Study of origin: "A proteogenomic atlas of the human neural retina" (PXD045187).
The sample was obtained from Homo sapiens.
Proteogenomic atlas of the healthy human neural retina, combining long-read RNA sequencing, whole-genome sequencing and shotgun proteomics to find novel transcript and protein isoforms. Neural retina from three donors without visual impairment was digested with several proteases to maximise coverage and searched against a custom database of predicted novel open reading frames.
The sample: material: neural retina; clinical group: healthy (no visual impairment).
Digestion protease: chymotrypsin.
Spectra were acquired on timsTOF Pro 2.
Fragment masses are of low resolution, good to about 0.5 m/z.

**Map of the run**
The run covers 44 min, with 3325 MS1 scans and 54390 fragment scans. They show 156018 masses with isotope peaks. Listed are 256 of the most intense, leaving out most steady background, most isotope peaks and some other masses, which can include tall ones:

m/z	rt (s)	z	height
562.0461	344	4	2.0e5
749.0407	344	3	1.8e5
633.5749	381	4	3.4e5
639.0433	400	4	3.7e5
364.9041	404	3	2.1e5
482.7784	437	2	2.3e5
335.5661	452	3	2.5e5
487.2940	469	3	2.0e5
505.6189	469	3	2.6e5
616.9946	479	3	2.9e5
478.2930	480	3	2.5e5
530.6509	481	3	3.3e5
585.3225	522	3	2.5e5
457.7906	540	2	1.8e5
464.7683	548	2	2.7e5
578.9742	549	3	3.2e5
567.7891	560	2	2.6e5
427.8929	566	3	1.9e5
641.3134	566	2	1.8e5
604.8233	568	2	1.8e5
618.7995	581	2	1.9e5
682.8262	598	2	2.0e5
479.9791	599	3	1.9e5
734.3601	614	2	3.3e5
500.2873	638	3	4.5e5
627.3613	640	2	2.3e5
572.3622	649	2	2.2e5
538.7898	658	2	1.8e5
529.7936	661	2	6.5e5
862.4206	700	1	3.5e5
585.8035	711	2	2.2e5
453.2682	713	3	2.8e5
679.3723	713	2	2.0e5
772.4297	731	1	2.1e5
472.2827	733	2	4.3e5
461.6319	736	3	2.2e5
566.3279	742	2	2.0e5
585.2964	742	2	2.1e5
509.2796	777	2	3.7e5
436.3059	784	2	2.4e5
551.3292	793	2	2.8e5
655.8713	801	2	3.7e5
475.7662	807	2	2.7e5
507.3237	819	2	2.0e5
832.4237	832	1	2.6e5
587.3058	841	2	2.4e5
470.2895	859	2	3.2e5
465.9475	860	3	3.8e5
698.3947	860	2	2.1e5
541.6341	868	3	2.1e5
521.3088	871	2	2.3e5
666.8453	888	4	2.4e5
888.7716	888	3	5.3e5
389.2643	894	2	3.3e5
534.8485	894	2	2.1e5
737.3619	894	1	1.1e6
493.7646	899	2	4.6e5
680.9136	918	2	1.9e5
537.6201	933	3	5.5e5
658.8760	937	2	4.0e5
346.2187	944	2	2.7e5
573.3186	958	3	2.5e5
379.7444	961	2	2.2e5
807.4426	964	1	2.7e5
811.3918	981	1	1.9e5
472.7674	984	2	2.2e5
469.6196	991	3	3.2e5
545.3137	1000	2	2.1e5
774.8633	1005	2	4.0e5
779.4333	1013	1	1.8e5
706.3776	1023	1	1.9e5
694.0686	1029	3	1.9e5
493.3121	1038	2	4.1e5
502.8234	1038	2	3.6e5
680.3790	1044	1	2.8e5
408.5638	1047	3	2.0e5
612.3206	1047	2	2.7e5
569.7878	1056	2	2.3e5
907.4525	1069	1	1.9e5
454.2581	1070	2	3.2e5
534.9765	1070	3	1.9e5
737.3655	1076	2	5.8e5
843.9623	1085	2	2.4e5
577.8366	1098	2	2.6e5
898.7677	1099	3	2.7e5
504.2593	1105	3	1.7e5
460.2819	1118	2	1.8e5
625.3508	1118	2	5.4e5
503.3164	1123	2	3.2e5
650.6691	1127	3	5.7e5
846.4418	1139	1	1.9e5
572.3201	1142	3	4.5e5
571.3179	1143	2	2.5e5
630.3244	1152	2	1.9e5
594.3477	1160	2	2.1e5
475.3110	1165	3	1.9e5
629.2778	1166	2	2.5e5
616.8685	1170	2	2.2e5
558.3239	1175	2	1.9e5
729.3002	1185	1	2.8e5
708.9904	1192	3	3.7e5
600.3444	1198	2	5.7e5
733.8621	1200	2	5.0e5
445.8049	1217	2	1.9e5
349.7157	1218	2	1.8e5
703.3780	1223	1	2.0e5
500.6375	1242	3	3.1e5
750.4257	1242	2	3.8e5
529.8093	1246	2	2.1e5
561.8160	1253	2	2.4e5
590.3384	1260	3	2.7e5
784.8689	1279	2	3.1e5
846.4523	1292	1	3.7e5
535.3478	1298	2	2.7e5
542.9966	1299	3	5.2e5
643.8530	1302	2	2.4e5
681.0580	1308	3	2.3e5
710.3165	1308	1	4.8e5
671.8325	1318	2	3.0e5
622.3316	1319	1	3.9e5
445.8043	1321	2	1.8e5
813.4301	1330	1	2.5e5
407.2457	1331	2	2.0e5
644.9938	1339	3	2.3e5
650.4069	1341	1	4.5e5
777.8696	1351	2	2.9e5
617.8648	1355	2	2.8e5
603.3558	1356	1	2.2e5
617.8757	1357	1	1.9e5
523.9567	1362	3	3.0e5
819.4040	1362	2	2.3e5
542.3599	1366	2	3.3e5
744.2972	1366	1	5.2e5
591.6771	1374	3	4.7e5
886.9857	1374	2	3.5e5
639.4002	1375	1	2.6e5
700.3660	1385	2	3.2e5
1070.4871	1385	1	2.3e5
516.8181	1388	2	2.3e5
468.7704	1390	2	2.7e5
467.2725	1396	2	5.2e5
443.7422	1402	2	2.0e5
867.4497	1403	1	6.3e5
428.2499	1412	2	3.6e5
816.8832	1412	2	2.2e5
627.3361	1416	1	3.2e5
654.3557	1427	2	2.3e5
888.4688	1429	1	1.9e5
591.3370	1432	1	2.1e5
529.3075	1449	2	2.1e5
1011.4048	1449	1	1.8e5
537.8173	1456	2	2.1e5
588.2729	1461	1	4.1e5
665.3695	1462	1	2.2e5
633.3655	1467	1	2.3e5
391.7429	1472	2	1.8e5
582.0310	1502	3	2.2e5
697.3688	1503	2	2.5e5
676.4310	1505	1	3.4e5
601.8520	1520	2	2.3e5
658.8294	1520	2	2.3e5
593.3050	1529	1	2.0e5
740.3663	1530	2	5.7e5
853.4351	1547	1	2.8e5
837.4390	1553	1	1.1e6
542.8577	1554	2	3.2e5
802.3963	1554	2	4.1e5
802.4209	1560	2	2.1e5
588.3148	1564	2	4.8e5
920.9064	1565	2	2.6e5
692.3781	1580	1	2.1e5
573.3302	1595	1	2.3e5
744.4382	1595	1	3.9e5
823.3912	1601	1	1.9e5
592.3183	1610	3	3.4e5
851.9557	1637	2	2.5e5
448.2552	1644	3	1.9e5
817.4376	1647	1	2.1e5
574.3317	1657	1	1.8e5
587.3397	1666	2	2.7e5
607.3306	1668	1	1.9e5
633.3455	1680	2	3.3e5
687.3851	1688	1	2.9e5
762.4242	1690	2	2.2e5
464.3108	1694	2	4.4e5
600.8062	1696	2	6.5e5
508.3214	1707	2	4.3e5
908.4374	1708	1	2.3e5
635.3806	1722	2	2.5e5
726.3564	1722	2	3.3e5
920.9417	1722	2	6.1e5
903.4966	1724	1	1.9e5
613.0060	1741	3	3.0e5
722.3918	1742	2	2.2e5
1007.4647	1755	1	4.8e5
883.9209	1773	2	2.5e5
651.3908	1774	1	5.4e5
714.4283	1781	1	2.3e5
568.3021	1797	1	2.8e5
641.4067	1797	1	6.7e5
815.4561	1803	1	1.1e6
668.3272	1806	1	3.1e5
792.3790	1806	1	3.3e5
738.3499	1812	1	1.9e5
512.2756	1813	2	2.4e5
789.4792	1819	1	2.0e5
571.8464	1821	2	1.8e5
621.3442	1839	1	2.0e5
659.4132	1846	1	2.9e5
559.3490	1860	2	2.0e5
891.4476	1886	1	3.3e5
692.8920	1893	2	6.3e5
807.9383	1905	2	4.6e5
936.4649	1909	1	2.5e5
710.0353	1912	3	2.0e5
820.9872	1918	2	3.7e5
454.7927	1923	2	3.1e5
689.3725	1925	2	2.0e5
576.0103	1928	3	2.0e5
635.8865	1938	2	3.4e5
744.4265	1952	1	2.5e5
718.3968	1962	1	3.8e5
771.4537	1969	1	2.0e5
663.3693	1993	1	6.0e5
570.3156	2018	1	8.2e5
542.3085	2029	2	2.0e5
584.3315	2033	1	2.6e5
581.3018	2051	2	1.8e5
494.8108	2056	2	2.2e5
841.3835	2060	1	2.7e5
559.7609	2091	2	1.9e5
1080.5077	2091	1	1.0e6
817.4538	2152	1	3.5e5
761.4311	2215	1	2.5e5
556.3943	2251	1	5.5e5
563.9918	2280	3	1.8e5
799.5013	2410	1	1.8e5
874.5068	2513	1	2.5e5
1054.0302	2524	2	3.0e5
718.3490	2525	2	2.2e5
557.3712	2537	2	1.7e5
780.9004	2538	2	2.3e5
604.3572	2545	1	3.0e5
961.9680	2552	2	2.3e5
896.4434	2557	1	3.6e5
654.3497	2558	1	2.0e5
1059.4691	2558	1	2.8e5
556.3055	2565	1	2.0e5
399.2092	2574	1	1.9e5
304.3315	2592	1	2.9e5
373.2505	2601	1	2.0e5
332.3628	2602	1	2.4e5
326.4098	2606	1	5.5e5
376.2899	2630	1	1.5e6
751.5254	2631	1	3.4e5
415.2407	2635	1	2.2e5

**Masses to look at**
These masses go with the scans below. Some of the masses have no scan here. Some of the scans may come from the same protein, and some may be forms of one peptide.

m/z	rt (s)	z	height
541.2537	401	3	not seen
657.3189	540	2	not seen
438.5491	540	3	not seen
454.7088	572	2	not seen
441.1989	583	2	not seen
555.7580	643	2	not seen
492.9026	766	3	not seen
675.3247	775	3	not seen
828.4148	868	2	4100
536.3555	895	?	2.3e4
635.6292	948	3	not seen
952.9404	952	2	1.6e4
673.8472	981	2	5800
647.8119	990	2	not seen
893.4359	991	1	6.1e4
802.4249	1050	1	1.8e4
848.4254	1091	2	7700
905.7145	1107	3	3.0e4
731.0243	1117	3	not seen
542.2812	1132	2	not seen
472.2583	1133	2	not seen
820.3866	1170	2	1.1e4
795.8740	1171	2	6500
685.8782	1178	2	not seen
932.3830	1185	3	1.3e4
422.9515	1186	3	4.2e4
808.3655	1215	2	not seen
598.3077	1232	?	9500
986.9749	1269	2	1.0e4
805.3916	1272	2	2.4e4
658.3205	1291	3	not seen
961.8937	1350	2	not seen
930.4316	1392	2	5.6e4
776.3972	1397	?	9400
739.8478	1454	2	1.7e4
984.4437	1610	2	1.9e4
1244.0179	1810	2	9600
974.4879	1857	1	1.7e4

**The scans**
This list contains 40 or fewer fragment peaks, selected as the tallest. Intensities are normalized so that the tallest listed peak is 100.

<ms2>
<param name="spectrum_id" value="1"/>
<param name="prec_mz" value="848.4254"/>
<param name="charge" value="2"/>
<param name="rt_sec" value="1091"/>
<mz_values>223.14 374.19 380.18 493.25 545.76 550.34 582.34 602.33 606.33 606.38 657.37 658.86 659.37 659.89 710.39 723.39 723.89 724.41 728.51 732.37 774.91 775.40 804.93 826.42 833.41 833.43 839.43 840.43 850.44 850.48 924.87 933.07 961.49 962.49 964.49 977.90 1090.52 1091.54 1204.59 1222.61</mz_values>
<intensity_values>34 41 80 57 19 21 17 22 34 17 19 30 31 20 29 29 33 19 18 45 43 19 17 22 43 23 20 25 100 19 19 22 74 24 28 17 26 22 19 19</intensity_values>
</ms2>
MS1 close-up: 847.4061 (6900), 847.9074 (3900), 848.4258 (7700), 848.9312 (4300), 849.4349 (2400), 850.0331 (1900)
Labelled peaks:
374.19 y3
732.37 y6
833.41 y7
961.49 y8
1090.52 y9
545.76 y9 2+
658.86 y11 2+
723.39 y12 2+
804.93 y13 2+
380.18 b3
493.25 b4
606.33 b5
964.49 b8
710.39 b12 2+
774.91 b13 2+
1204.59 b10-NH3
223.14 a2
602.33 y10 2+ or b10-H2O 2+
839.43 parent-H2O 2+
962.49 y8 isotope
1091.54 y9 isotope
Match: SYEIIEKTTRTPEE
Estimated probability: 99%
Protein: Microtubule-associated protein 1B (MAP1B, P46821)

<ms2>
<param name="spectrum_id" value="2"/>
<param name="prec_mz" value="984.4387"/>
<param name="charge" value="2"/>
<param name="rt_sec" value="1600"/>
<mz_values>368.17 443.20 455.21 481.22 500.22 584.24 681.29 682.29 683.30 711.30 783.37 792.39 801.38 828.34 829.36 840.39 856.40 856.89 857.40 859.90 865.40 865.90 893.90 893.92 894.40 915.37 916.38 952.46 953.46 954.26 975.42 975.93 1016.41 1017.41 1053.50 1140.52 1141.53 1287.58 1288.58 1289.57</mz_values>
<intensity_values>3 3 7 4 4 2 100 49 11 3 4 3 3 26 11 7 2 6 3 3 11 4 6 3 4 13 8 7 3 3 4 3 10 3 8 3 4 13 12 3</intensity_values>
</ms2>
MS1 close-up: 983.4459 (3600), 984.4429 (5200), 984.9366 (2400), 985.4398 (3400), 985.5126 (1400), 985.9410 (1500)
Labelled peaks:
368.17 y3
455.21 y4
584.24 y5
681.29 y6
828.34 y7
915.37 y8
1016.41 y9
481.22 b4
711.30 b6
952.46 b8
1053.50 b9
1140.52 b10
1287.58 b11
865.40 b15 2+
975.42 parent-H2O 2+
682.29 y6 isotope
829.36 y7 isotope
916.38 y8 isotope
953.46 b8 isotope
1017.41 y9 isotope
1288.58 b11 isotope
Match: SYETTEKITSFPESEGY
Estimated probability: 99%
Protein: Microtubule-associated protein 1B (MAP1B, P46821)

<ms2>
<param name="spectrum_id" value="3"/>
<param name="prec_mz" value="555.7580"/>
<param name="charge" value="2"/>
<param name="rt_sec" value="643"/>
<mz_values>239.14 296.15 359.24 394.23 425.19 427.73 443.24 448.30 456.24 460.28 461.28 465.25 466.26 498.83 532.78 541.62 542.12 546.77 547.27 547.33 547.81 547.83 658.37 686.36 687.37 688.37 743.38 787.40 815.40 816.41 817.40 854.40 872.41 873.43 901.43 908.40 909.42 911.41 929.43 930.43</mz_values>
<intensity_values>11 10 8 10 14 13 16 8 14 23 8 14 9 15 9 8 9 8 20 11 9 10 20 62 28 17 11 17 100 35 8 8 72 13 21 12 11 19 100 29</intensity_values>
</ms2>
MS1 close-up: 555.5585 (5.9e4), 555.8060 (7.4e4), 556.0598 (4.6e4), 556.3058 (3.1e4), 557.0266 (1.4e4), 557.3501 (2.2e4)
Labelled peaks:
239.14 y2
296.15 y3
425.19 y4
908.40 y8
359.24 b3
460.28 b4
686.36 b6
815.40 b7
872.41 b8
929.43 b9
465.25 b9 2+
443.24 b4-NH3
854.40 b8-H2O
911.41 b9-H2O
658.37 a6
787.40 a7
901.43 a9
546.77 parent-H2O 2+
461.28 b4 isotope
687.37 b6 isotope
816.41 b7 isotope
873.43 b8 isotope
930.43 b9 isotope
Match: TTRTPEEGGY
Estimated probability: 99%
Protein: Microtubule-associated protein 1B (MAP1B, P46821)

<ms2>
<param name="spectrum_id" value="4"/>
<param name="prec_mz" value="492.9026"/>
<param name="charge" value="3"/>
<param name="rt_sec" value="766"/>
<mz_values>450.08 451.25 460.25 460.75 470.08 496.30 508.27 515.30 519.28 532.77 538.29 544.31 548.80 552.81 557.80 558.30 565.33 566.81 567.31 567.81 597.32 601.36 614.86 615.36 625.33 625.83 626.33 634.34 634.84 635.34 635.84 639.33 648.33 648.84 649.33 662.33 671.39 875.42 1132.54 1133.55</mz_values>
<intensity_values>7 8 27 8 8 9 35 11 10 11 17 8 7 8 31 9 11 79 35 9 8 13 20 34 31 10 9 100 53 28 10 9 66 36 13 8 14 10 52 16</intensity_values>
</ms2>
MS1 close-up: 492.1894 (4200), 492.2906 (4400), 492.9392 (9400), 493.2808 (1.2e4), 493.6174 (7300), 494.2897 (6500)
Labelled peaks:
558.30 y5
450.08 y12 3+
538.29 b10 2+
1132.54 b11
566.81 b11 2+
648.33 b12 2+
601.36 y11-H2O 2+
451.25 b8-H2O 2+
639.33 b12-H2O 2+
460.25 b4 or b8 2+
1133.55 b11 isotope
Match: EKTTRTSDVGGYY
Estimated probability: 90%
Protein: Microtubule-associated protein 1B (MAP1B, P46821)

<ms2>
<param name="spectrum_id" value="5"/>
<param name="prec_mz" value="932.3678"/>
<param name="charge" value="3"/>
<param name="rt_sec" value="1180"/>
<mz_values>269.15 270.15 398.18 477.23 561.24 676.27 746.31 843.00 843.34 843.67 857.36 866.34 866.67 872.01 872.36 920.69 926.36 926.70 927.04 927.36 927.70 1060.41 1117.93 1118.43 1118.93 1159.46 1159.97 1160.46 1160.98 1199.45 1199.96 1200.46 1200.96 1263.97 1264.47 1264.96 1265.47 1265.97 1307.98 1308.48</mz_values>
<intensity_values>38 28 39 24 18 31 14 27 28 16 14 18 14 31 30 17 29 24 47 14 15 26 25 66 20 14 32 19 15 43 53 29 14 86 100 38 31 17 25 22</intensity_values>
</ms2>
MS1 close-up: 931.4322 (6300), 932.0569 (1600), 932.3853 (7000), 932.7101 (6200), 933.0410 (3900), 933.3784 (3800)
Labelled peaks:
269.15 y2
398.18 y3
561.24 y4
676.27 y5
1060.41 b17 2+
1118.43 b18 2+
1199.96 b19 2+
1264.47 b20 2+
843.34 b20 3+
1307.98 b21 2+
872.36 b21 3+ or b15-H3PO4 2+
Match: AYQKPEETTRS(ph)PDEEDYDYESY
Estimated probability: 65%
Protein: Microtubule-associated protein 1B (MAP1B, P46821), if the peptide is right

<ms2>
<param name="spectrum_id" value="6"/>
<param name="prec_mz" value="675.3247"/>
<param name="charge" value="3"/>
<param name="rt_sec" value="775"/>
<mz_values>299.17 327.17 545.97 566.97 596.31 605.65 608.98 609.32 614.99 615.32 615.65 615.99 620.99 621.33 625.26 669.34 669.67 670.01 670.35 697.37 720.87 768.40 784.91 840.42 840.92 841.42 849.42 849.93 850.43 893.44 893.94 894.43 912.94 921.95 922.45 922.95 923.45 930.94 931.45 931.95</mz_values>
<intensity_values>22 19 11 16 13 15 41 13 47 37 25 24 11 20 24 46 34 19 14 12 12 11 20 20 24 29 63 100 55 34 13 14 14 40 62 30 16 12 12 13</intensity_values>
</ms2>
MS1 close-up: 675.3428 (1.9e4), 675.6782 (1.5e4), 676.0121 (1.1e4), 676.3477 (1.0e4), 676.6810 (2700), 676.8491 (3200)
Labelled peaks:
625.26 y6
840.42 y8
720.87 y13 2+
784.91 y14 2+
849.42 y15 2+
930.94 y16 2+
621.33 y16 3+
327.17 b2
697.37 b5
893.44 b15 2+
596.31 b15 3+
921.95 b16 2+
912.94 b16-H2O 2+
299.17 a2
566.97 y15 3+ or b14 3+
669.67 parent-H2O 3+
Match: YYEKIERTTKSPSDSGY
Estimated probability: 99%
Protein: Microtubule-associated protein 1B (MAP1B, P46821)

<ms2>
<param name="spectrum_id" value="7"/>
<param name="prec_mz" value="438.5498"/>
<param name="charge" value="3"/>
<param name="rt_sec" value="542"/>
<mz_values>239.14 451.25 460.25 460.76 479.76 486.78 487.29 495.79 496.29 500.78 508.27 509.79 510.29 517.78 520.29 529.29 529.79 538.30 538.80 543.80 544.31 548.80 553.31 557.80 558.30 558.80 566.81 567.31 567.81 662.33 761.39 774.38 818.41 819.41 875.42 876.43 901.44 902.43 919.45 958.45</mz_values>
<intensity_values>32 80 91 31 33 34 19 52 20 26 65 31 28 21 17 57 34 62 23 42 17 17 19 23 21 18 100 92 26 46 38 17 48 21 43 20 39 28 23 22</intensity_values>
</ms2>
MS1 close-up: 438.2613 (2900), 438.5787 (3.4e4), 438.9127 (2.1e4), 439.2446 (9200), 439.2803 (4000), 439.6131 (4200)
Labelled peaks:
239.14 y2
510.29 y5
919.45 b8
509.79 b9 2+
538.30 b10 2+
566.81 b11 2+
500.78 b9-H2O 2+
557.80 b11-H2O 2+
460.25 b4 or b8 2+
Match: EKTTRTSDVGGY
Estimated probability: 99%
Protein: Microtubule-associated protein 1B (MAP1B, P46821)

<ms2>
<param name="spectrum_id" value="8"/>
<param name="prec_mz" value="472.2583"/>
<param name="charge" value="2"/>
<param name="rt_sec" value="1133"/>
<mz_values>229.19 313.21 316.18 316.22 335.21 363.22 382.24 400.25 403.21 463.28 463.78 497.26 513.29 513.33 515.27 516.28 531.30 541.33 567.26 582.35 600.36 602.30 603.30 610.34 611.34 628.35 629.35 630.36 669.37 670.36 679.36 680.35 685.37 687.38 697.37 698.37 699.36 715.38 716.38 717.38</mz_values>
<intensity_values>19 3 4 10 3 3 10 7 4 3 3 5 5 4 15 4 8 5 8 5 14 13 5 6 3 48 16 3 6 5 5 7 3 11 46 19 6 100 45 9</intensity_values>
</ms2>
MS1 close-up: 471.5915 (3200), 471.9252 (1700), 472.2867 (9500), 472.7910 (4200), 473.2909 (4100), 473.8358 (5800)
Labelled peaks:
229.19 y2
316.22 y3
313.21 b3
400.25 b4
515.27 b5
628.35 b6
715.38 b7
382.24 b4-H2O
497.26 b5-H2O
610.34 b6-H2O
697.37 b7-H2O
600.36 a6
687.38 a7
463.28 parent-H2O 2+
516.28 b5 isotope
629.35 b6 isotope
716.38 b7 isotope
Match: SPKSDISPL
Estimated probability: 95%
Protein: Microtubule-associated protein 1B (MAP1B, P46821)

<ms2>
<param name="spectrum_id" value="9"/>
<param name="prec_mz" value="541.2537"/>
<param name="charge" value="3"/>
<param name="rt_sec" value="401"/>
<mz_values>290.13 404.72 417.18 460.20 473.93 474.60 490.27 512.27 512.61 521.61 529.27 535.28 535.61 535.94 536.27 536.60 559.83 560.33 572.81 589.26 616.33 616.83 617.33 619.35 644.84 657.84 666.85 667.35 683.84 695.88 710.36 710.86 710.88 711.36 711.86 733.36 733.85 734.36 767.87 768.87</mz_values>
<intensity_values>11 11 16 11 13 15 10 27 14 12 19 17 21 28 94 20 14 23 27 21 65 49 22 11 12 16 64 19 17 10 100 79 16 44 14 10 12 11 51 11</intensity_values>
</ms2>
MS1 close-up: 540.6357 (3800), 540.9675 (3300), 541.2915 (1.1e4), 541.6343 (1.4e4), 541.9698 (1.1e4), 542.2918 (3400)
Labelled peaks:
417.18 y3
589.26 y5
572.81 y10 2+
616.33 y11 2+
666.85 y12 2+
710.36 y13 2+
767.87 y14 2+
290.13 b3
733.85 b14 2+
460.20 b5-H2O
Match: SDSTSAVKEKTATC(cam)H
Estimated probability: 99%
Protein: Microtubule-associated protein 1B (MAP1B, P46821)

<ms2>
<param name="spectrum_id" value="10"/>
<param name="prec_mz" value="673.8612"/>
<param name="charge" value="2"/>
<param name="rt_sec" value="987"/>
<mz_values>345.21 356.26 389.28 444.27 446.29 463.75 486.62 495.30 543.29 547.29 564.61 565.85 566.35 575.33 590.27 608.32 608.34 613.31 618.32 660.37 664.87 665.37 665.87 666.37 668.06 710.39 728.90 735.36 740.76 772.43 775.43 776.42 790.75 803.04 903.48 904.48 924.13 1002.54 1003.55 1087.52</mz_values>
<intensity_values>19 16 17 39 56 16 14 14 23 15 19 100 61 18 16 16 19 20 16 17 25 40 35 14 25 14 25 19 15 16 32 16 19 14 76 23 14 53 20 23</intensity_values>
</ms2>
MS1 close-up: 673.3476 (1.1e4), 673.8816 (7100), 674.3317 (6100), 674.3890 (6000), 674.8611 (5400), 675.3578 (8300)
Labelled peaks:
389.28 y3
446.29 y4
575.33 y5
775.43 y7
903.48 y8
1002.54 y9
565.85 y10 2+
345.21 b3
444.27 b4
772.43 b7
1087.52 b10
608.34 b11 2+
664.87 parent-H2O 2+
776.42 y7 isotope
904.48 y8 isotope
1003.55 y9 isotope
Match: SEKVQSLEGEKL
Estimated probability: 99%
Protein: Microtubule-associated protein 1B (MAP1B, P46821)

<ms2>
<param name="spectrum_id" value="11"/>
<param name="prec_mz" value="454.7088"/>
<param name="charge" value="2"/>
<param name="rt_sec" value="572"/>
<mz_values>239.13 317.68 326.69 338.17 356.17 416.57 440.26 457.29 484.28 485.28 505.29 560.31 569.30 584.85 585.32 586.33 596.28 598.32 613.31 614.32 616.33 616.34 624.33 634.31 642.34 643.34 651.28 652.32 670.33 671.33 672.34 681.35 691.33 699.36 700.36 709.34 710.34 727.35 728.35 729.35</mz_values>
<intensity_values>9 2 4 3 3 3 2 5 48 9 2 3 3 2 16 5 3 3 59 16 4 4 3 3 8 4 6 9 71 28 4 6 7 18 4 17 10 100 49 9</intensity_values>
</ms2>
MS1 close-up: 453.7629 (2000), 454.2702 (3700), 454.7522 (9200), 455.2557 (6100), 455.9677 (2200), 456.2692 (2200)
Compared with scan 3, this peptide measures about 202.10 Da lighter. Shared peaks include that scan's y2. Moved by the same mass: that scan's b6 to 484.28 (b4 here), b7 to 613.31 (b5 here), b8 to 670.33 (b6 here), b9 to 727.35 (b7 here).
Labelled peaks:
239.13 y2
651.28 y6
484.28 b4
613.31 b5
670.33 b6
727.35 b7
338.17 b3-NH3
596.28 b5-NH3
652.32 b6-H2O
709.34 b7-H2O
585.32 a5
642.34 a6
699.36 a7
485.28 b4 isotope
614.32 b5 isotope
671.33 b6 isotope
728.35 b7 isotope
Match: RTPEEGGY
Estimated probability: 99%
Protein: Microtubule-associated protein 1B (MAP1B, P46821)

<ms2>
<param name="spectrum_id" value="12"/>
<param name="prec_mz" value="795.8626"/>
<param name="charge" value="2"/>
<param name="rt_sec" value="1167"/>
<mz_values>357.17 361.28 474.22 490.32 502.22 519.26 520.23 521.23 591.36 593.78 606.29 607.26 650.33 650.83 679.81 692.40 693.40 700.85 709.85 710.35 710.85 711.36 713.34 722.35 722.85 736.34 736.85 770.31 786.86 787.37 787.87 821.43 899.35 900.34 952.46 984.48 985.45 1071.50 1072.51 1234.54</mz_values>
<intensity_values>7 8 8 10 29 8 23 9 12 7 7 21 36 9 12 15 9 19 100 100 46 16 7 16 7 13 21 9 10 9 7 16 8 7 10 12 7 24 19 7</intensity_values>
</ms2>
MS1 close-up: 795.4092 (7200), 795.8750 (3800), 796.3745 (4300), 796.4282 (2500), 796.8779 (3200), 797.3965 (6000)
Labelled peaks:
361.28 y3
490.32 y4
591.36 y5
692.40 y6
821.43 y7
984.48 y8
1071.50 y9
1234.54 y10
709.85 y12 2+
357.17 b4
520.23 b5
607.26 b6
770.31 b7
899.35 b8
679.81 b12 2+
736.34 b13 2+
700.85 y12-H2O 2+
502.22 b5-H2O
786.86 parent-H2O 2+
521.23 b5 isotope
985.45 y8 isotope
1072.51 y9 isotope
Match: GDPSYSYETTEKIT
Estimated probability: 99%
Protein: Microtubule-associated protein 1B (MAP1B, P46821)

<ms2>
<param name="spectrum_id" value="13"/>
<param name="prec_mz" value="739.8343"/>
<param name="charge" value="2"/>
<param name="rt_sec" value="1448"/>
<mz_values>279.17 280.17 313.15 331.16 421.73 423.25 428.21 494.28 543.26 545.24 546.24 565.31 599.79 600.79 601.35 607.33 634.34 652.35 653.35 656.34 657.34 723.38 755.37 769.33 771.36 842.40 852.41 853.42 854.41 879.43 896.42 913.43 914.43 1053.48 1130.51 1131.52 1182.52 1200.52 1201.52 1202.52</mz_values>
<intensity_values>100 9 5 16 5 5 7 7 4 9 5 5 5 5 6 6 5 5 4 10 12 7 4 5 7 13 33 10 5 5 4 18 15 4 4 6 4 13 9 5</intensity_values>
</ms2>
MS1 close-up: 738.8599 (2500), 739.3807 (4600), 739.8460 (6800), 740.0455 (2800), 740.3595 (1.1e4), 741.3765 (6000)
Labelled peaks:
279.17 y2
1130.51 y11
543.26 b6
656.34 b7
771.36 b8
842.40 b9
913.43 b10
1200.52 b13
331.16 b4-H2O
428.21 b5-H2O
896.42 b10-NH3
1053.48 b12-H2O
1182.52 b13-H2O
1201.52 b13 isotope
Match: SSSSPPIDAASAEPY
Estimated probability: 99%
Protein: Microtubule-associated protein 1B (MAP1B, P46821)

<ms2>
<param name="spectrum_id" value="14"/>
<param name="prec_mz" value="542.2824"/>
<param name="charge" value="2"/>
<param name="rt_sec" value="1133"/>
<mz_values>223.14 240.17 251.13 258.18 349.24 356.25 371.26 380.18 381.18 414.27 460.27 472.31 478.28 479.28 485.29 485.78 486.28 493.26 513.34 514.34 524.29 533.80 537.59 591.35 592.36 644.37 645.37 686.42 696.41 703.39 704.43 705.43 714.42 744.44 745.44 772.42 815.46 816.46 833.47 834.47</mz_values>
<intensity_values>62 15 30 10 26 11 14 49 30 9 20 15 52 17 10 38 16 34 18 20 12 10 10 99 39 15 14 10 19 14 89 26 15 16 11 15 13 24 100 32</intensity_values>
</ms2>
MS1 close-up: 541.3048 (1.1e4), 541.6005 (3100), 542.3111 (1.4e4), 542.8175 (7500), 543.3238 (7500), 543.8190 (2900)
Compared with scan 1, this peptide measures about 612.29 Da lighter. Recurring here: that scan's b3 and b4. Shifted by that mass: that scan's y8 to 349.24 (y3 here), y9 to 478.28 (y4 here).
Labelled peaks:
349.24 y3
478.28 y4
591.35 y5
704.43 y6
833.47 y7
251.13 b2
380.18 b3
493.26 b4
460.27 y4-H2O
686.42 y6-H2O
815.46 y7-H2O
816.46 y7-NH3
223.14 a2
479.28 y4 isotope
592.36 y5 isotope
705.43 y6 isotope
834.47 y7 isotope
Match: SYEIIEKTT
Estimated probability: 99%
Protein: Microtubule-associated protein 1B (MAP1B, P46821)

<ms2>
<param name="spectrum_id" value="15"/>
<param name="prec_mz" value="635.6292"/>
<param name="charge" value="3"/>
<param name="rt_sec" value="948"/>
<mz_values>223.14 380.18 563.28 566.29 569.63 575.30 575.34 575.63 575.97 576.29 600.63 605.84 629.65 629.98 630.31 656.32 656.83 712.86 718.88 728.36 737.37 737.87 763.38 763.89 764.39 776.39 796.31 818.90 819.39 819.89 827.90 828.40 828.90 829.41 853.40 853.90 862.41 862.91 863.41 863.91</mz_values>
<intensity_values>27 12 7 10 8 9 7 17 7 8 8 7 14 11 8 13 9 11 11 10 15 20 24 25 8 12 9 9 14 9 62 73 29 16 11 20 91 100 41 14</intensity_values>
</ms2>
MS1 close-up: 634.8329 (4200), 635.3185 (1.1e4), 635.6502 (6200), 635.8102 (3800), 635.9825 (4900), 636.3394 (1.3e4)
Labelled peaks:
796.31 y7
656.32 y12 2+
712.86 y13 2+
763.38 y14 2+
827.90 y15 2+
380.18 b3
605.84 b11 2+
718.88 b13 2+
776.39 b14 2+
862.41 b16 2+
575.34 b16 3+
853.40 b16-H2O 2+
223.14 a2
566.29 a5
629.65 parent-H2O 3+
Match: SYETIGKTTKTPEDGDY
Estimated probability: 99%
Protein: Microtubule-associated protein 1B (MAP1B, P46821)

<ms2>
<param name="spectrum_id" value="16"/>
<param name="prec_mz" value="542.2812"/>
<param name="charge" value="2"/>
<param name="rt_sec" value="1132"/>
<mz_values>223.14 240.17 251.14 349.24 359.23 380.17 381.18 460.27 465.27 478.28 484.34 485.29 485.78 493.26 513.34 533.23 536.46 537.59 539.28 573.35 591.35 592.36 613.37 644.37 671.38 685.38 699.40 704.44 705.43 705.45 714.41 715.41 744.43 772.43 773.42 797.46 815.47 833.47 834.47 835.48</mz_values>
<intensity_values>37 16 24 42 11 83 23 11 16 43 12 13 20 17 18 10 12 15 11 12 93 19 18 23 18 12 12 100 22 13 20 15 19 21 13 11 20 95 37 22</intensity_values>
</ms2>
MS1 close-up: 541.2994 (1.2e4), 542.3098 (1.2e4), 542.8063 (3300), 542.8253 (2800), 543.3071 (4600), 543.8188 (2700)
Same precursor as scan 14 and at about the same time. The peaks in common include that scan's b2, b3, b4, y3, y4, y5, y6 and y7.
Labelled peaks:
349.24 y3
478.28 y4
591.35 y5
704.44 y6
833.47 y7
251.14 b2
380.17 b3
493.26 b4
460.27 y4-H2O
573.35 y5-H2O
815.47 y7-H2O
223.14 a2
465.27 a4
533.23 parent-H2O 2+
381.18 b3 isotope
592.36 y5 isotope
705.43 y6 isotope
834.47 y7 isotope
Match: SYEIIEKTT
Estimated probability: 99%
Protein: Microtubule-associated protein 1B (MAP1B, P46821)

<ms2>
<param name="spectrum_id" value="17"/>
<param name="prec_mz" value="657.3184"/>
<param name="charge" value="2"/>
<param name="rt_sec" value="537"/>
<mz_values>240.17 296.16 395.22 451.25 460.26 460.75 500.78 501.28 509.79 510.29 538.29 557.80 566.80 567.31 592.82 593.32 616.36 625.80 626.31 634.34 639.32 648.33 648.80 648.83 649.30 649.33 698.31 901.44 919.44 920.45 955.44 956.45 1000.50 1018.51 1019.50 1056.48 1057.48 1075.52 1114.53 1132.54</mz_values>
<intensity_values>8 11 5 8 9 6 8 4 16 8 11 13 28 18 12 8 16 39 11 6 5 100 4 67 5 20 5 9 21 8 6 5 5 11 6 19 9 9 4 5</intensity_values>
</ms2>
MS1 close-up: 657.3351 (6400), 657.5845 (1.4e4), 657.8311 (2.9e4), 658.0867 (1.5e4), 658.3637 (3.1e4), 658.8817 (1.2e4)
The same neutral mass as scan 7, in a different charge state and at about the same time. Shared peaks include that scan's b8, b9 2+, b10 2+, b11 2+ and y5.
Labelled peaks:
296.16 y3
395.22 y4
510.29 y5
698.31 y7
955.44 y9
1056.48 y10
592.82 y11 2+
460.26 b4
616.36 b5
919.44 b8
1018.51 b9
509.79 b9 2+
1075.52 b10
538.29 b10 2+
1132.54 b11
566.80 b11 2+
240.17 b2-H2O
901.44 b8-H2O
1000.50 b9-H2O
1114.53 b11-H2O
648.33 parent-H2O 2+
920.45 b8 isotope
1019.50 b9 isotope
Match: EKTTRTSDVGGY
Estimated probability: 99%
Protein: Microtubule-associated protein 1B (MAP1B, P46821)

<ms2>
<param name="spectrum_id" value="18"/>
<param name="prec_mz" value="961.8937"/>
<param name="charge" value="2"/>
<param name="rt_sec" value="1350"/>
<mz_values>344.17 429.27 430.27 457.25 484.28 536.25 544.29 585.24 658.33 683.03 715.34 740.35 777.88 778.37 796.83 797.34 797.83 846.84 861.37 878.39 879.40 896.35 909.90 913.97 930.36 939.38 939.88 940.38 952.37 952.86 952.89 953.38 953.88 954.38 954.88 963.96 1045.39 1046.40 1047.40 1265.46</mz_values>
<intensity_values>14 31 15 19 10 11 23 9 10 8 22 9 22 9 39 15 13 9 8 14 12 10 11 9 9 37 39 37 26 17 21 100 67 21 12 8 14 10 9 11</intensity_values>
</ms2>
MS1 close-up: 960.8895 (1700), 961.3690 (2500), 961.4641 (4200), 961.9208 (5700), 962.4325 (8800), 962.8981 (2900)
Labelled peaks:
484.28 y5
930.36 y9
1045.39 y10
1265.46 y12
344.17 b3
457.25 b4
544.29 b5
658.33 b6
715.34 b7
878.39 b8
797.34 y8-H2O
861.37 b8-NH3
429.27 a4
896.35 b17 2+ or y17-H2O 2+
953.38 parent-H2O 2+
953.88 parent-NH3 2+
1046.40 y10 isotope
Match: LDDISNGYDDSEDGGHTL
Estimated probability: 99%
Protein: Microtubule-associated protein 1B (MAP1B, P46821)

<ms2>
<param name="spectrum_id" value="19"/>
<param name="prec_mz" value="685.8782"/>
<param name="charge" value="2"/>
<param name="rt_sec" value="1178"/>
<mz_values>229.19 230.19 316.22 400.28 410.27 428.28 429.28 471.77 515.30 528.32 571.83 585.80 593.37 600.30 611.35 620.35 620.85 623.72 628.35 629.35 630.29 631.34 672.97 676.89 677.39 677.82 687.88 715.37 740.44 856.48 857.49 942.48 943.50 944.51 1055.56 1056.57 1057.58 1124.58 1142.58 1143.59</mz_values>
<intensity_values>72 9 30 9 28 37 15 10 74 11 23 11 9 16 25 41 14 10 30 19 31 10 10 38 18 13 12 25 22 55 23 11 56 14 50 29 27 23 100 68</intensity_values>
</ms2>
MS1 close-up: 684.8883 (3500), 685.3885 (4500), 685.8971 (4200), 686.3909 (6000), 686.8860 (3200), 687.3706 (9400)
Compared with scan 8, the neutral mass is about 427.24 Da heavier. Shared peaks include that scan's y2 and y3. Moved by the same mass: scan 8's b3 to 740.44 (b7 here), b5 to 942.48 (b9 here), b6 to 1055.56 (b10 here), b7 to 1142.58 (b11 here).
Labelled peaks:
229.19 y2
316.22 y3
429.28 y4
631.34 y6
856.48 y8
943.50 y9
1056.57 y10
428.28 b4
515.30 b5
740.44 b7
942.48 b9
471.77 b9 2+
1055.56 b10
528.32 b10 2+
1142.58 b11
571.83 b11 2+
620.35 b12 2+
410.27 b4-H2O
1124.58 b11-H2O
400.28 a4
676.89 parent-H2O 2+
857.49 y8 isotope
944.51 y9 isotope
1143.59 b11 isotope
Match: GEKLSPKSDISPL
Estimated probability: 99%
Protein: Microtubule-associated protein 1B (MAP1B, P46821)

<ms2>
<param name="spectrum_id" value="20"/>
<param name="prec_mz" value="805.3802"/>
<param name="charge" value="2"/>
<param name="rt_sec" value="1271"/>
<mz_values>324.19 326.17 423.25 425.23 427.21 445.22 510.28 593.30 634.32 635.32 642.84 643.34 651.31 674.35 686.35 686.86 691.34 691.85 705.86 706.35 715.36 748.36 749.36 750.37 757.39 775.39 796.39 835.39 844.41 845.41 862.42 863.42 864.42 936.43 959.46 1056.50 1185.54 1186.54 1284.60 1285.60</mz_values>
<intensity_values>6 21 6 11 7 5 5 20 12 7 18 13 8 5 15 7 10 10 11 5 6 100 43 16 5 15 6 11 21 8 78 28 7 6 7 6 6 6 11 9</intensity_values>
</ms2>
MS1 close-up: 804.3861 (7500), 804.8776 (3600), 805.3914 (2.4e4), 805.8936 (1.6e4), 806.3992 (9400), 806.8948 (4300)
Labelled peaks:
326.17 y3
425.23 y4
651.31 y6
748.36 y7
835.39 y8
936.43 y9
691.34 y13 2+
445.22 b4
674.35 b6
775.39 b7
862.42 b8
959.46 b9
1056.50 b10
1185.54 b11
593.30 b11 2+
1284.60 b12
642.84 b12 2+
686.35 b13 2+
427.21 b4-H2O
757.39 b7-H2O
844.41 b8-H2O
796.39 parent-H2O 2+
749.36 y7 isotope
863.42 b8 isotope
1285.60 b12 isotope
Match: DISEKTTSPPEVSGY
Estimated probability: 99%
Protein: Microtubule-associated protein 1B (MAP1B, P46821)

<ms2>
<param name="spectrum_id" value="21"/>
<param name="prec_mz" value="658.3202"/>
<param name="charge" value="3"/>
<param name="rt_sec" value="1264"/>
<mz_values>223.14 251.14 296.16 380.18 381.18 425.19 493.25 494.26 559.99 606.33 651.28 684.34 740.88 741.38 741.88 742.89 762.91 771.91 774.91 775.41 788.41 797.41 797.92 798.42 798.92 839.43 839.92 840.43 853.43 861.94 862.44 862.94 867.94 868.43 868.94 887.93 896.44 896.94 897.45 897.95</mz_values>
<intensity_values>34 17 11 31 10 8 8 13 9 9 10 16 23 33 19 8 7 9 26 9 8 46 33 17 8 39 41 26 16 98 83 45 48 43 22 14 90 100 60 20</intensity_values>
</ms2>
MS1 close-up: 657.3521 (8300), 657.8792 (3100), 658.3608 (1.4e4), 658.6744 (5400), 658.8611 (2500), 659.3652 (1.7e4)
Compared with scan 1, the neutral mass is about 277.10 Da heavier. The peaks in common include scan 1's b3, b4, b5 and b13 2+. Moved by the same mass, divided by the ion's charge: scan 1's y3 to 651.28 (y6 here), y9 2+ to 684.34 (y12 2+ here), y11 2+ to 797.41 (y14 2+ here), y12 2+ to 861.94 (y15 2+ here).
Labelled peaks:
296.16 y3
425.19 y4
651.28 y6
684.34 y12 2+
740.88 y13 2+
494.26 y13 3+
797.41 y14 2+
861.94 y15 2+
251.14 b2
380.18 b3
493.25 b4
606.33 b5
774.91 b13 2+
839.43 b14 2+
867.94 b15 2+
896.44 b16 2+
788.41 y14-H2O 2+
223.14 a2
887.93 b16-NH3 2+ or b16-H2O 2+
381.18 b3 isotope
Match: SYEIIEKTTRTPEEGGY
Estimated probability: 99%
Protein: Microtubule-associated protein 1B (MAP1B, P46821)

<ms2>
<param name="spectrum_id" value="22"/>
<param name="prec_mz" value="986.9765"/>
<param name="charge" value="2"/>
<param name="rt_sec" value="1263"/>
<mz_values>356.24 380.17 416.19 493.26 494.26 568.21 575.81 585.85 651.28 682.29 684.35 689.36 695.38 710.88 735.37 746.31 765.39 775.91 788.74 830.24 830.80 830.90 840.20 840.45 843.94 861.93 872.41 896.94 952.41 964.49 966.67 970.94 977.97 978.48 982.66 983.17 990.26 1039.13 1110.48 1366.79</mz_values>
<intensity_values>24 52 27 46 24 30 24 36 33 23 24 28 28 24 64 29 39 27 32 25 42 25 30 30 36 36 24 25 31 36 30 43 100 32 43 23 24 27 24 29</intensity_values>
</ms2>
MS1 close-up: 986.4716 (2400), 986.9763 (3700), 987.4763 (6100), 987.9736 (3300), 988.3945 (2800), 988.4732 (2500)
The same neutral mass as scan 21, at another charge and at about the same time. The peaks in common include scan 21's b3, b4, y6, y12 2+ and y15 2+.
Labelled peaks:
651.28 y6
1110.48 y10
684.35 y12 2+
861.93 y15 2+
380.17 b3
493.26 b4
735.37 b6
964.49 b8
977.97 parent-H2O 2+
Match: SYEIIEKTTRTPEEGGY
Estimated probability: 99%
Protein: Microtubule-associated protein 1B (MAP1B, P46821)

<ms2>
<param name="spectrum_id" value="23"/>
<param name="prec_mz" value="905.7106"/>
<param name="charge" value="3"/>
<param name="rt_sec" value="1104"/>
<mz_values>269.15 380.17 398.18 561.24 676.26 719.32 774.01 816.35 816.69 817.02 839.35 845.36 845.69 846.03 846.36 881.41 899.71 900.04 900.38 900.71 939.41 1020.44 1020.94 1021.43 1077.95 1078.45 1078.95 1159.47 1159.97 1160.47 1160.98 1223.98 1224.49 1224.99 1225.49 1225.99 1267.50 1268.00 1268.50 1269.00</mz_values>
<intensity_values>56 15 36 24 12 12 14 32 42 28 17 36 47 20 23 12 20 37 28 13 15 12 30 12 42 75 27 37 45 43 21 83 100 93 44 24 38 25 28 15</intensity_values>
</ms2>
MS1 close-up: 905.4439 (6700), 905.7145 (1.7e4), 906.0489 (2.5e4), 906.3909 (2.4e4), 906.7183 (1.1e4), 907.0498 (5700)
Labelled peaks:
269.15 y2
398.18 y3
561.24 y4
676.26 y5
839.35 y6
817.02 b14 2+
881.41 b15 2+
939.41 b16 2+
1020.94 b17 2+
1078.45 b18 2+
719.32 b18 3+
1159.97 b19 2+
1224.49 b20 2+
1267.50 b21 2+
845.69 b21 3+
380.17 y3-H2O
900.04 parent-H2O 3+
Match: AYQKPEETTRSPDEEDYDYESY
Estimated probability: 90%
Protein: Microtubule-associated protein 1B (MAP1B, P46821)

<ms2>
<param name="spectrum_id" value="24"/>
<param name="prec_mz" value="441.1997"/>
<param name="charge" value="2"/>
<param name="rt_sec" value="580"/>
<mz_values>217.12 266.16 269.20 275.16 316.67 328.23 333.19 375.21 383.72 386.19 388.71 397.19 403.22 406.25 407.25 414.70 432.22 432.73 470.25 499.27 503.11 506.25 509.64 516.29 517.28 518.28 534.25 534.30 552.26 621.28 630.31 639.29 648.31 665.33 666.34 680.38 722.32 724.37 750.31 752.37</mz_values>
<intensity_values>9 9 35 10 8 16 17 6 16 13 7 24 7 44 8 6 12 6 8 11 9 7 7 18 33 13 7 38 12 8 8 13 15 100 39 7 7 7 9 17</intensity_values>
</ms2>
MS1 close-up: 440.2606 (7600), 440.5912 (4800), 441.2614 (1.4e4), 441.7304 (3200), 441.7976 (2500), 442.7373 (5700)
Labelled peaks:
269.20 y2
406.25 y3
534.30 y4
665.33 y5
333.19 y5 2+
383.72 y6 2+
217.12 b2
750.31 b6
516.29 y4-H2O
517.28 y4-NH3
648.31 y5-NH3
722.32 a6
432.22 parent-H2O 2+
407.25 y3 isotope
518.28 y4-NH3 isotope
666.34 y5 isotope
Match: DTMQHHL
Estimated probability: 99%
Protein: Microtubule-associated protein 1B (MAP1B, P46821)

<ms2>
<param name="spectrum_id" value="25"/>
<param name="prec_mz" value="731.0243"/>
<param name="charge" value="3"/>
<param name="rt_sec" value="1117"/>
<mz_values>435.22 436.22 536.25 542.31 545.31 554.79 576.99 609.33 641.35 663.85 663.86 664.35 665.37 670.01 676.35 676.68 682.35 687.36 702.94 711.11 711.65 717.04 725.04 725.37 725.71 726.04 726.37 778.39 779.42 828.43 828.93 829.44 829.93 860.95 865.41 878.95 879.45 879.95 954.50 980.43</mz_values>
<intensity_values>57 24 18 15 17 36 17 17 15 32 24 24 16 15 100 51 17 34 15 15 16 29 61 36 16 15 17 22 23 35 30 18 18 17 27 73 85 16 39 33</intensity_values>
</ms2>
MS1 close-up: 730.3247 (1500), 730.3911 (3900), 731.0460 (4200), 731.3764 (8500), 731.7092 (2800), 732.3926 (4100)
Labelled peaks:
435.22 y4
536.25 y5
664.35 y6
778.39 y8
865.41 y9
980.43 y10
554.79 y11 2+
687.36 b6
954.50 b9
542.31 b10 2+
663.85 b12 2+
828.43 b16 2+
878.95 b17 2+
725.04 parent-H2O 3+
Match: NRDLSTPGLEKDSGGKTPGDF
Estimated probability: 90%
Protein: Microtubule-associated protein 1B (MAP1B, P46821)

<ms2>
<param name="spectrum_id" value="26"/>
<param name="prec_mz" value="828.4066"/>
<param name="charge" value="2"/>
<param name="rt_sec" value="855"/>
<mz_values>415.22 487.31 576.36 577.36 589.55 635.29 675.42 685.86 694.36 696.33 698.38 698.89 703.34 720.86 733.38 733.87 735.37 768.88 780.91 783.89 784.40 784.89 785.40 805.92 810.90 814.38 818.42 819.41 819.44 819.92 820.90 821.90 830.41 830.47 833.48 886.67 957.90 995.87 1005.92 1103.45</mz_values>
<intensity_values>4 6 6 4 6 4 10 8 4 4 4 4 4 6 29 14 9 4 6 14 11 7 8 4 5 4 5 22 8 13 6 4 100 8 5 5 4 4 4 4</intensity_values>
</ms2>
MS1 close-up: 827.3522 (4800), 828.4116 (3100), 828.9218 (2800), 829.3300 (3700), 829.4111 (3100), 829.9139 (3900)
Labelled peaks:
576.36 y5
675.42 y6
833.48 y8
685.86 y13 2+
635.29 b6
733.38 b14 2+
783.89 b15 2+
415.22 b4-H2O
694.36 a7
819.41 parent-H2O 2+
Match: SPTFSDSTSAVKEKTA
Estimated probability: 99%
Protein: Microtubule-associated protein 1B (MAP1B, P46821)

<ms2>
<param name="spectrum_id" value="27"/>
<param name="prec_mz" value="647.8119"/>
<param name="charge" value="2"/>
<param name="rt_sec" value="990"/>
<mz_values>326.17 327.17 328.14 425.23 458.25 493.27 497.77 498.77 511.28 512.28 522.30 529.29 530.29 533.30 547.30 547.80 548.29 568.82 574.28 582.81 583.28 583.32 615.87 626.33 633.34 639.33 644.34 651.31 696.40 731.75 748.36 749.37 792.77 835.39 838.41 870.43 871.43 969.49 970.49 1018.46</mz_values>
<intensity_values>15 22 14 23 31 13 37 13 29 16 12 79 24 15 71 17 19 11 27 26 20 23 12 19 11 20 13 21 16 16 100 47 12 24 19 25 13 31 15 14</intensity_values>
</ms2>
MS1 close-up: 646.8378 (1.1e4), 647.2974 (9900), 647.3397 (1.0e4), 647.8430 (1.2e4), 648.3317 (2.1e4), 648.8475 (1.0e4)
Compared with scan 20, this peptide measures about 315.14 Da lighter. Recurring here: that scan's y3, y4, y6, y7 and y8. Shifted by that mass: that scan's b8 to 547.30 (b5 here), b9 to 644.34 (b6 here), b11 to 870.43 (b8 here), b12 to 969.49 (b9 here).
Labelled peaks:
326.17 y3
425.23 y4
651.31 y6
748.36 y7
835.39 y8
583.32 y11 2+
547.30 b5
644.34 b6
870.43 b8
969.49 b9
633.34 y6-H2O
529.29 b5-H2O
626.33 b6-H2O
749.37 y7 isotope
871.43 b8 isotope
970.49 b9 isotope
Match: EKTTSPPEVSGY
Estimated probability: 99%
Protein: Microtubule-associated protein 1B (MAP1B, P46821)

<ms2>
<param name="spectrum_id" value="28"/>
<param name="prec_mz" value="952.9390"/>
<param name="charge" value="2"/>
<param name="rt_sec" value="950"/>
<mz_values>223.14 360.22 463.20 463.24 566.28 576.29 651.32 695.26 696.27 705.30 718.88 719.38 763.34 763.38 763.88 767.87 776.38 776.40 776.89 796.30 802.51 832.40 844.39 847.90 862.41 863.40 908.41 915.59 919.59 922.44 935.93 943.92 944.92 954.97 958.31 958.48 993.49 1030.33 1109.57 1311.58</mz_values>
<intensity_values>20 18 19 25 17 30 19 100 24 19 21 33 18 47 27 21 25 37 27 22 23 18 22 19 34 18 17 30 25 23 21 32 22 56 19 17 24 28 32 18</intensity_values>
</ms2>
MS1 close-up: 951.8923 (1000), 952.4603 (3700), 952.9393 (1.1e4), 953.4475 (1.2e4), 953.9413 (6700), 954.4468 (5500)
The same neutral mass as scan 15, in a different charge state and at about the same time. The peaks in common include that scan's b13 2+, b14 2+, y7 and y14 2+.
Labelled peaks:
695.26 y6
796.30 y7
1311.58 y12
763.38 y14 2+
651.32 b6
1109.57 b10
718.88 b13 2+
776.40 b14 2+
463.24 b4-H2O
576.29 b5-H2O
223.14 a2
566.28 a5
862.41 b8-H2O or b16 2+
943.92 parent-H2O 2+
696.27 y6 isotope
Match: SYETIGKTTKTPEDGDY
Estimated probability: 99%
Protein: Microtubule-associated protein 1B (MAP1B, P46821)

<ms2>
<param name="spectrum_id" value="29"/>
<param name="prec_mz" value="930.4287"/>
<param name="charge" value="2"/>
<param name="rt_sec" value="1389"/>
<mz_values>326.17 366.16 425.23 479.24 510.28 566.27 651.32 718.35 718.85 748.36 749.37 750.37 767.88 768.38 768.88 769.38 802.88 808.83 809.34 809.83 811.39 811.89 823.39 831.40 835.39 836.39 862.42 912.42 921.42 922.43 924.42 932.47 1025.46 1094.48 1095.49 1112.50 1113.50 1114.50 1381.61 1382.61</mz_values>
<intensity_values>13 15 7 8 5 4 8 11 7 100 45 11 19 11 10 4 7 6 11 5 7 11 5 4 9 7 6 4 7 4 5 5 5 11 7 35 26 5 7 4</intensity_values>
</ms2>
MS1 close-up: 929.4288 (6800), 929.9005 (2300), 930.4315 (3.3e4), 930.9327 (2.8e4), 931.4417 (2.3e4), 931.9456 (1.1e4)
Compared with scan 20, this peptide measures about 250.10 Da heavier. The peaks in common include that scan's y3, y4, y6, y7 and y8. Shifted by that mass, divided by the ion's charge: scan 20's b6 to 924.42 (b8 here), b7 to 1025.46 (b9 here), b8 to 1112.50 (b10 here), b11 2+ to 718.35 (b13 2+ here), b12 2+ to 767.88 (b14 2+ here).
Labelled peaks:
326.17 y3
425.23 y4
651.32 y6
748.36 y7
835.39 y8
1381.61 y13
366.16 b3
479.24 b4
566.27 b5
823.39 b7
924.42 b8
1025.46 b9
1112.50 b10
718.35 b13 2+
767.88 b14 2+
811.39 b15 2+
1094.48 b10-H2O
921.42 parent-H2O 2+
749.37 y7 isotope
1113.50 b10 isotope
1382.61 y13 isotope
Match: SYDISEKTTSPPEVSGY
Estimated probability: 99%
Protein: Microtubule-associated protein 1B (MAP1B, P46821)

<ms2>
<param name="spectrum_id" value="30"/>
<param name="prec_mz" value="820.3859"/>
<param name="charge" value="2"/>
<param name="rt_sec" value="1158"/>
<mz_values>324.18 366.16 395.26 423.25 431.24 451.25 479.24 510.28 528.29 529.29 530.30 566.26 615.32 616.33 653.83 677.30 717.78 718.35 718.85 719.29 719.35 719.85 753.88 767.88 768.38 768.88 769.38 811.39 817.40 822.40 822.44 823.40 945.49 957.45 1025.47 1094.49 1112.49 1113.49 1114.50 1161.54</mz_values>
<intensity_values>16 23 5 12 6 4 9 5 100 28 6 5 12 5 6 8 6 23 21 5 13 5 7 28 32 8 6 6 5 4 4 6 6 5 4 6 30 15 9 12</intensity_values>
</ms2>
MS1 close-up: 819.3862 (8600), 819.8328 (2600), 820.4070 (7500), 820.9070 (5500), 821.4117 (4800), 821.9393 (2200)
Relative to scan 29, this peptide measures about 220.09 Da lighter. Shared peaks include that scan's b3, b4, b5, b7, b9, b10 and b13 2+. Shifted by that mass: scan 29's y6 to 431.24 (y4 here), y7 to 528.29 (y5 here), y8 to 615.32 (y6 here), y13 to 1161.54 (y11 here).
Labelled peaks:
431.24 y4
528.29 y5
615.32 y6
817.40 y8
945.49 y9
1161.54 y11
366.16 b3
479.24 b4
566.26 b5
823.40 b7
1025.47 b9
1112.49 b10
653.83 b12 2+
718.35 b13 2+
510.28 y5-H2O
677.30 b6-H2O
1094.49 b10-H2O
451.25 a4
767.88 b14 2+ or y14-H2O 2+
811.39 parent-H2O 2+
529.29 y5 isotope
616.33 y6 isotope
1113.49 b10 isotope
Match: SYDISEKTTSPPEVS
Estimated probability: 99%
Protein: Microtubule-associated protein 1B (MAP1B, P46821)

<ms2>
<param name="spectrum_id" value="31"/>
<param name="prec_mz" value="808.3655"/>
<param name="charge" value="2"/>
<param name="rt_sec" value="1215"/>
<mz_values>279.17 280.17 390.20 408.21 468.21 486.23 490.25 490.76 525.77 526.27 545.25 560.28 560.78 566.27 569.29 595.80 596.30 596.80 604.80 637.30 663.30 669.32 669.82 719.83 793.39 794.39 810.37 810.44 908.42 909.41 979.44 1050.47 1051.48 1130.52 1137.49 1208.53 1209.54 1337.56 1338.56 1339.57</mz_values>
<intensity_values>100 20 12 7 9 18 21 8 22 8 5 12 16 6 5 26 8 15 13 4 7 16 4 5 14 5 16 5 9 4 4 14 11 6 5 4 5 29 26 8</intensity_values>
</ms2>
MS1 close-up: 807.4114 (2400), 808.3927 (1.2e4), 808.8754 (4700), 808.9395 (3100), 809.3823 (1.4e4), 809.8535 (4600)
Against scan 13, the neutral mass is about 137.06 Da heavier. Recurring here: scan 13's y2 and y11. Shifted by that mass: that scan's b7 to 793.39 (b8 here), b8 to 908.42 (b9 here), b9 to 979.44 (b10 here), b10 to 1050.47 (b11 here), b13 to 1337.56 (b14 here).
Labelled peaks:
279.17 y2
408.21 y3
566.27 y5
637.30 y6
1130.52 y11
486.23 b5
793.39 b8
908.42 b9
979.44 b10
490.25 b10 2+
1050.47 b11
525.77 b11 2+
1137.49 b12
569.29 b12 2+
1208.53 b13
604.80 b13 2+
1337.56 b14
669.32 b14 2+
390.20 y3-H2O
468.21 b5-H2O
663.30 b7-NH3
794.39 b8 isotope
909.41 b9 isotope
1051.48 b11 isotope
1338.56 b14 isotope
Match: HSSSSPPIDAASAEPY
Estimated probability: 99%
Protein: Microtubule-associated protein 1B (MAP1B, P46821)

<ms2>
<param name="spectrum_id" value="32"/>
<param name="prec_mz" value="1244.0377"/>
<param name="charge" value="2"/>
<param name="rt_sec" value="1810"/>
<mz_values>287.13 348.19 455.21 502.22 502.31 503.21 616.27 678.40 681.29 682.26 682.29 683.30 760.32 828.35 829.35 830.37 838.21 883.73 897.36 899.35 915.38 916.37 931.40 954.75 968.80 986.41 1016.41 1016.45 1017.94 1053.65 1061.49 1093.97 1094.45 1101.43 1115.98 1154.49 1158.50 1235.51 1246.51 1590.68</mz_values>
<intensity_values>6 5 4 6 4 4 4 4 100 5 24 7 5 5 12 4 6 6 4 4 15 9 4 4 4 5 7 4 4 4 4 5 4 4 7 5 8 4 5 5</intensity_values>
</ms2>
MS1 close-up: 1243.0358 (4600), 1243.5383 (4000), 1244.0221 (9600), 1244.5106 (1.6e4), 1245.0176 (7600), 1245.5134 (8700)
Compared with scan 2, the neutral mass is about 519.20 Da heavier. Shared peaks include scan 2's y4, y6, y7, y8 and y9.
Labelled peaks:
455.21 y4
681.29 y6
828.35 y7
915.38 y8
1016.41 y9
1158.50 y20 2+
899.35 b8
1101.43 b10
897.36 y8-H2O
502.22 b5-H2O
682.26 y6 isotope
916.37 y8 isotope
Match: GDPSYSYETTEKITSFPESEGY
Estimated probability: 90%
Protein: Microtubule-associated protein 1B (MAP1B, P46821)

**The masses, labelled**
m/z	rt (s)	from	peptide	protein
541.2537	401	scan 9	SDSTSAVKEKTATC(cam)H	MAP1B
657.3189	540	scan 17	EKTTRTSDVGGY	MAP1B
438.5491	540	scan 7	EKTTRTSDVGGY	MAP1B
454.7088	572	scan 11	RTPEEGGY	MAP1B
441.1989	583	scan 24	DTMQHHL	MAP1B
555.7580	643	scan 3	TTRTPEEGGY	MAP1B
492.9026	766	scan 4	EKTTRTSDVGGYY	MAP1B
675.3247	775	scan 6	YYEKIERTTKSPSDSGY	MAP1B
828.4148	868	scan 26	SPTFSDSTSAVKEKTA	MAP1B
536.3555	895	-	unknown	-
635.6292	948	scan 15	SYETIGKTTKTPEDGDY	MAP1B
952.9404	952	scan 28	SYETIGKTTKTPEDGDY	MAP1B
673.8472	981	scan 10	SEKVQSLEGEKL	MAP1B
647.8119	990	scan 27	EKTTSPPEVSGY	MAP1B
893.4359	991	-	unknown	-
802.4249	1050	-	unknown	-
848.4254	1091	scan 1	SYEIIEKTTRTPEE	MAP1B
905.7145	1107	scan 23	AYQKPEETTRSPDEEDYDYESY	MAP1B
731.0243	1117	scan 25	NRDLSTPGLEKDSGGKTPGDF	MAP1B
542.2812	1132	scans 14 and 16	SYEIIEKTT	MAP1B
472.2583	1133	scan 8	SPKSDISPL	MAP1B
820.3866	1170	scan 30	SYDISEKTTSPPEVS	MAP1B
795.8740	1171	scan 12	GDPSYSYETTEKIT	MAP1B
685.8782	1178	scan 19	GEKLSPKSDISPL	MAP1B
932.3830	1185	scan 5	AYQKPEETTRS(ph)PDEEDYDYESY (uncertain)	MAP1B, if the peptide is right
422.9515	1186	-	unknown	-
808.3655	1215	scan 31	HSSSSPPIDAASAEPY	MAP1B
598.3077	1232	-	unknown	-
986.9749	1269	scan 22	SYEIIEKTTRTPEEGGY	MAP1B
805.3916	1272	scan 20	DISEKTTSPPEVSGY	MAP1B
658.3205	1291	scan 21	SYEIIEKTTRTPEEGGY	MAP1B
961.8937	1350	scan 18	LDDISNGYDDSEDGGHTL	MAP1B
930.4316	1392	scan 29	SYDISEKTTSPPEVSGY	MAP1B
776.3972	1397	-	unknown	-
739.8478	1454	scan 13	SSSSPPIDAASAEPY	MAP1B
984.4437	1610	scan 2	SYETTEKITSFPESEGY	MAP1B
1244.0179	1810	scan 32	GDPSYSYETTEKITSFPESEGY	MAP1B
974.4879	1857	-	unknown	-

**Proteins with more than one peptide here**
- Scans 1, 2, 3, 4, 6, 7, 8, 9, 10, 11, 12, 13, 14, 15, 16, 17, 18, 19, 20, 21, 22, 23, 24, 25, 26, 27, 28, 29, 30, 31 and 32: 27 peptides of Microtubule-associated protein 1B (MAP1B, P46821). These scans cover residues 1767-1787, 1797-1830, 1839-1845, 1848-1868, 1871-1972 and 1984-2023 of its 2468 residues. Scan 5 may belong here too.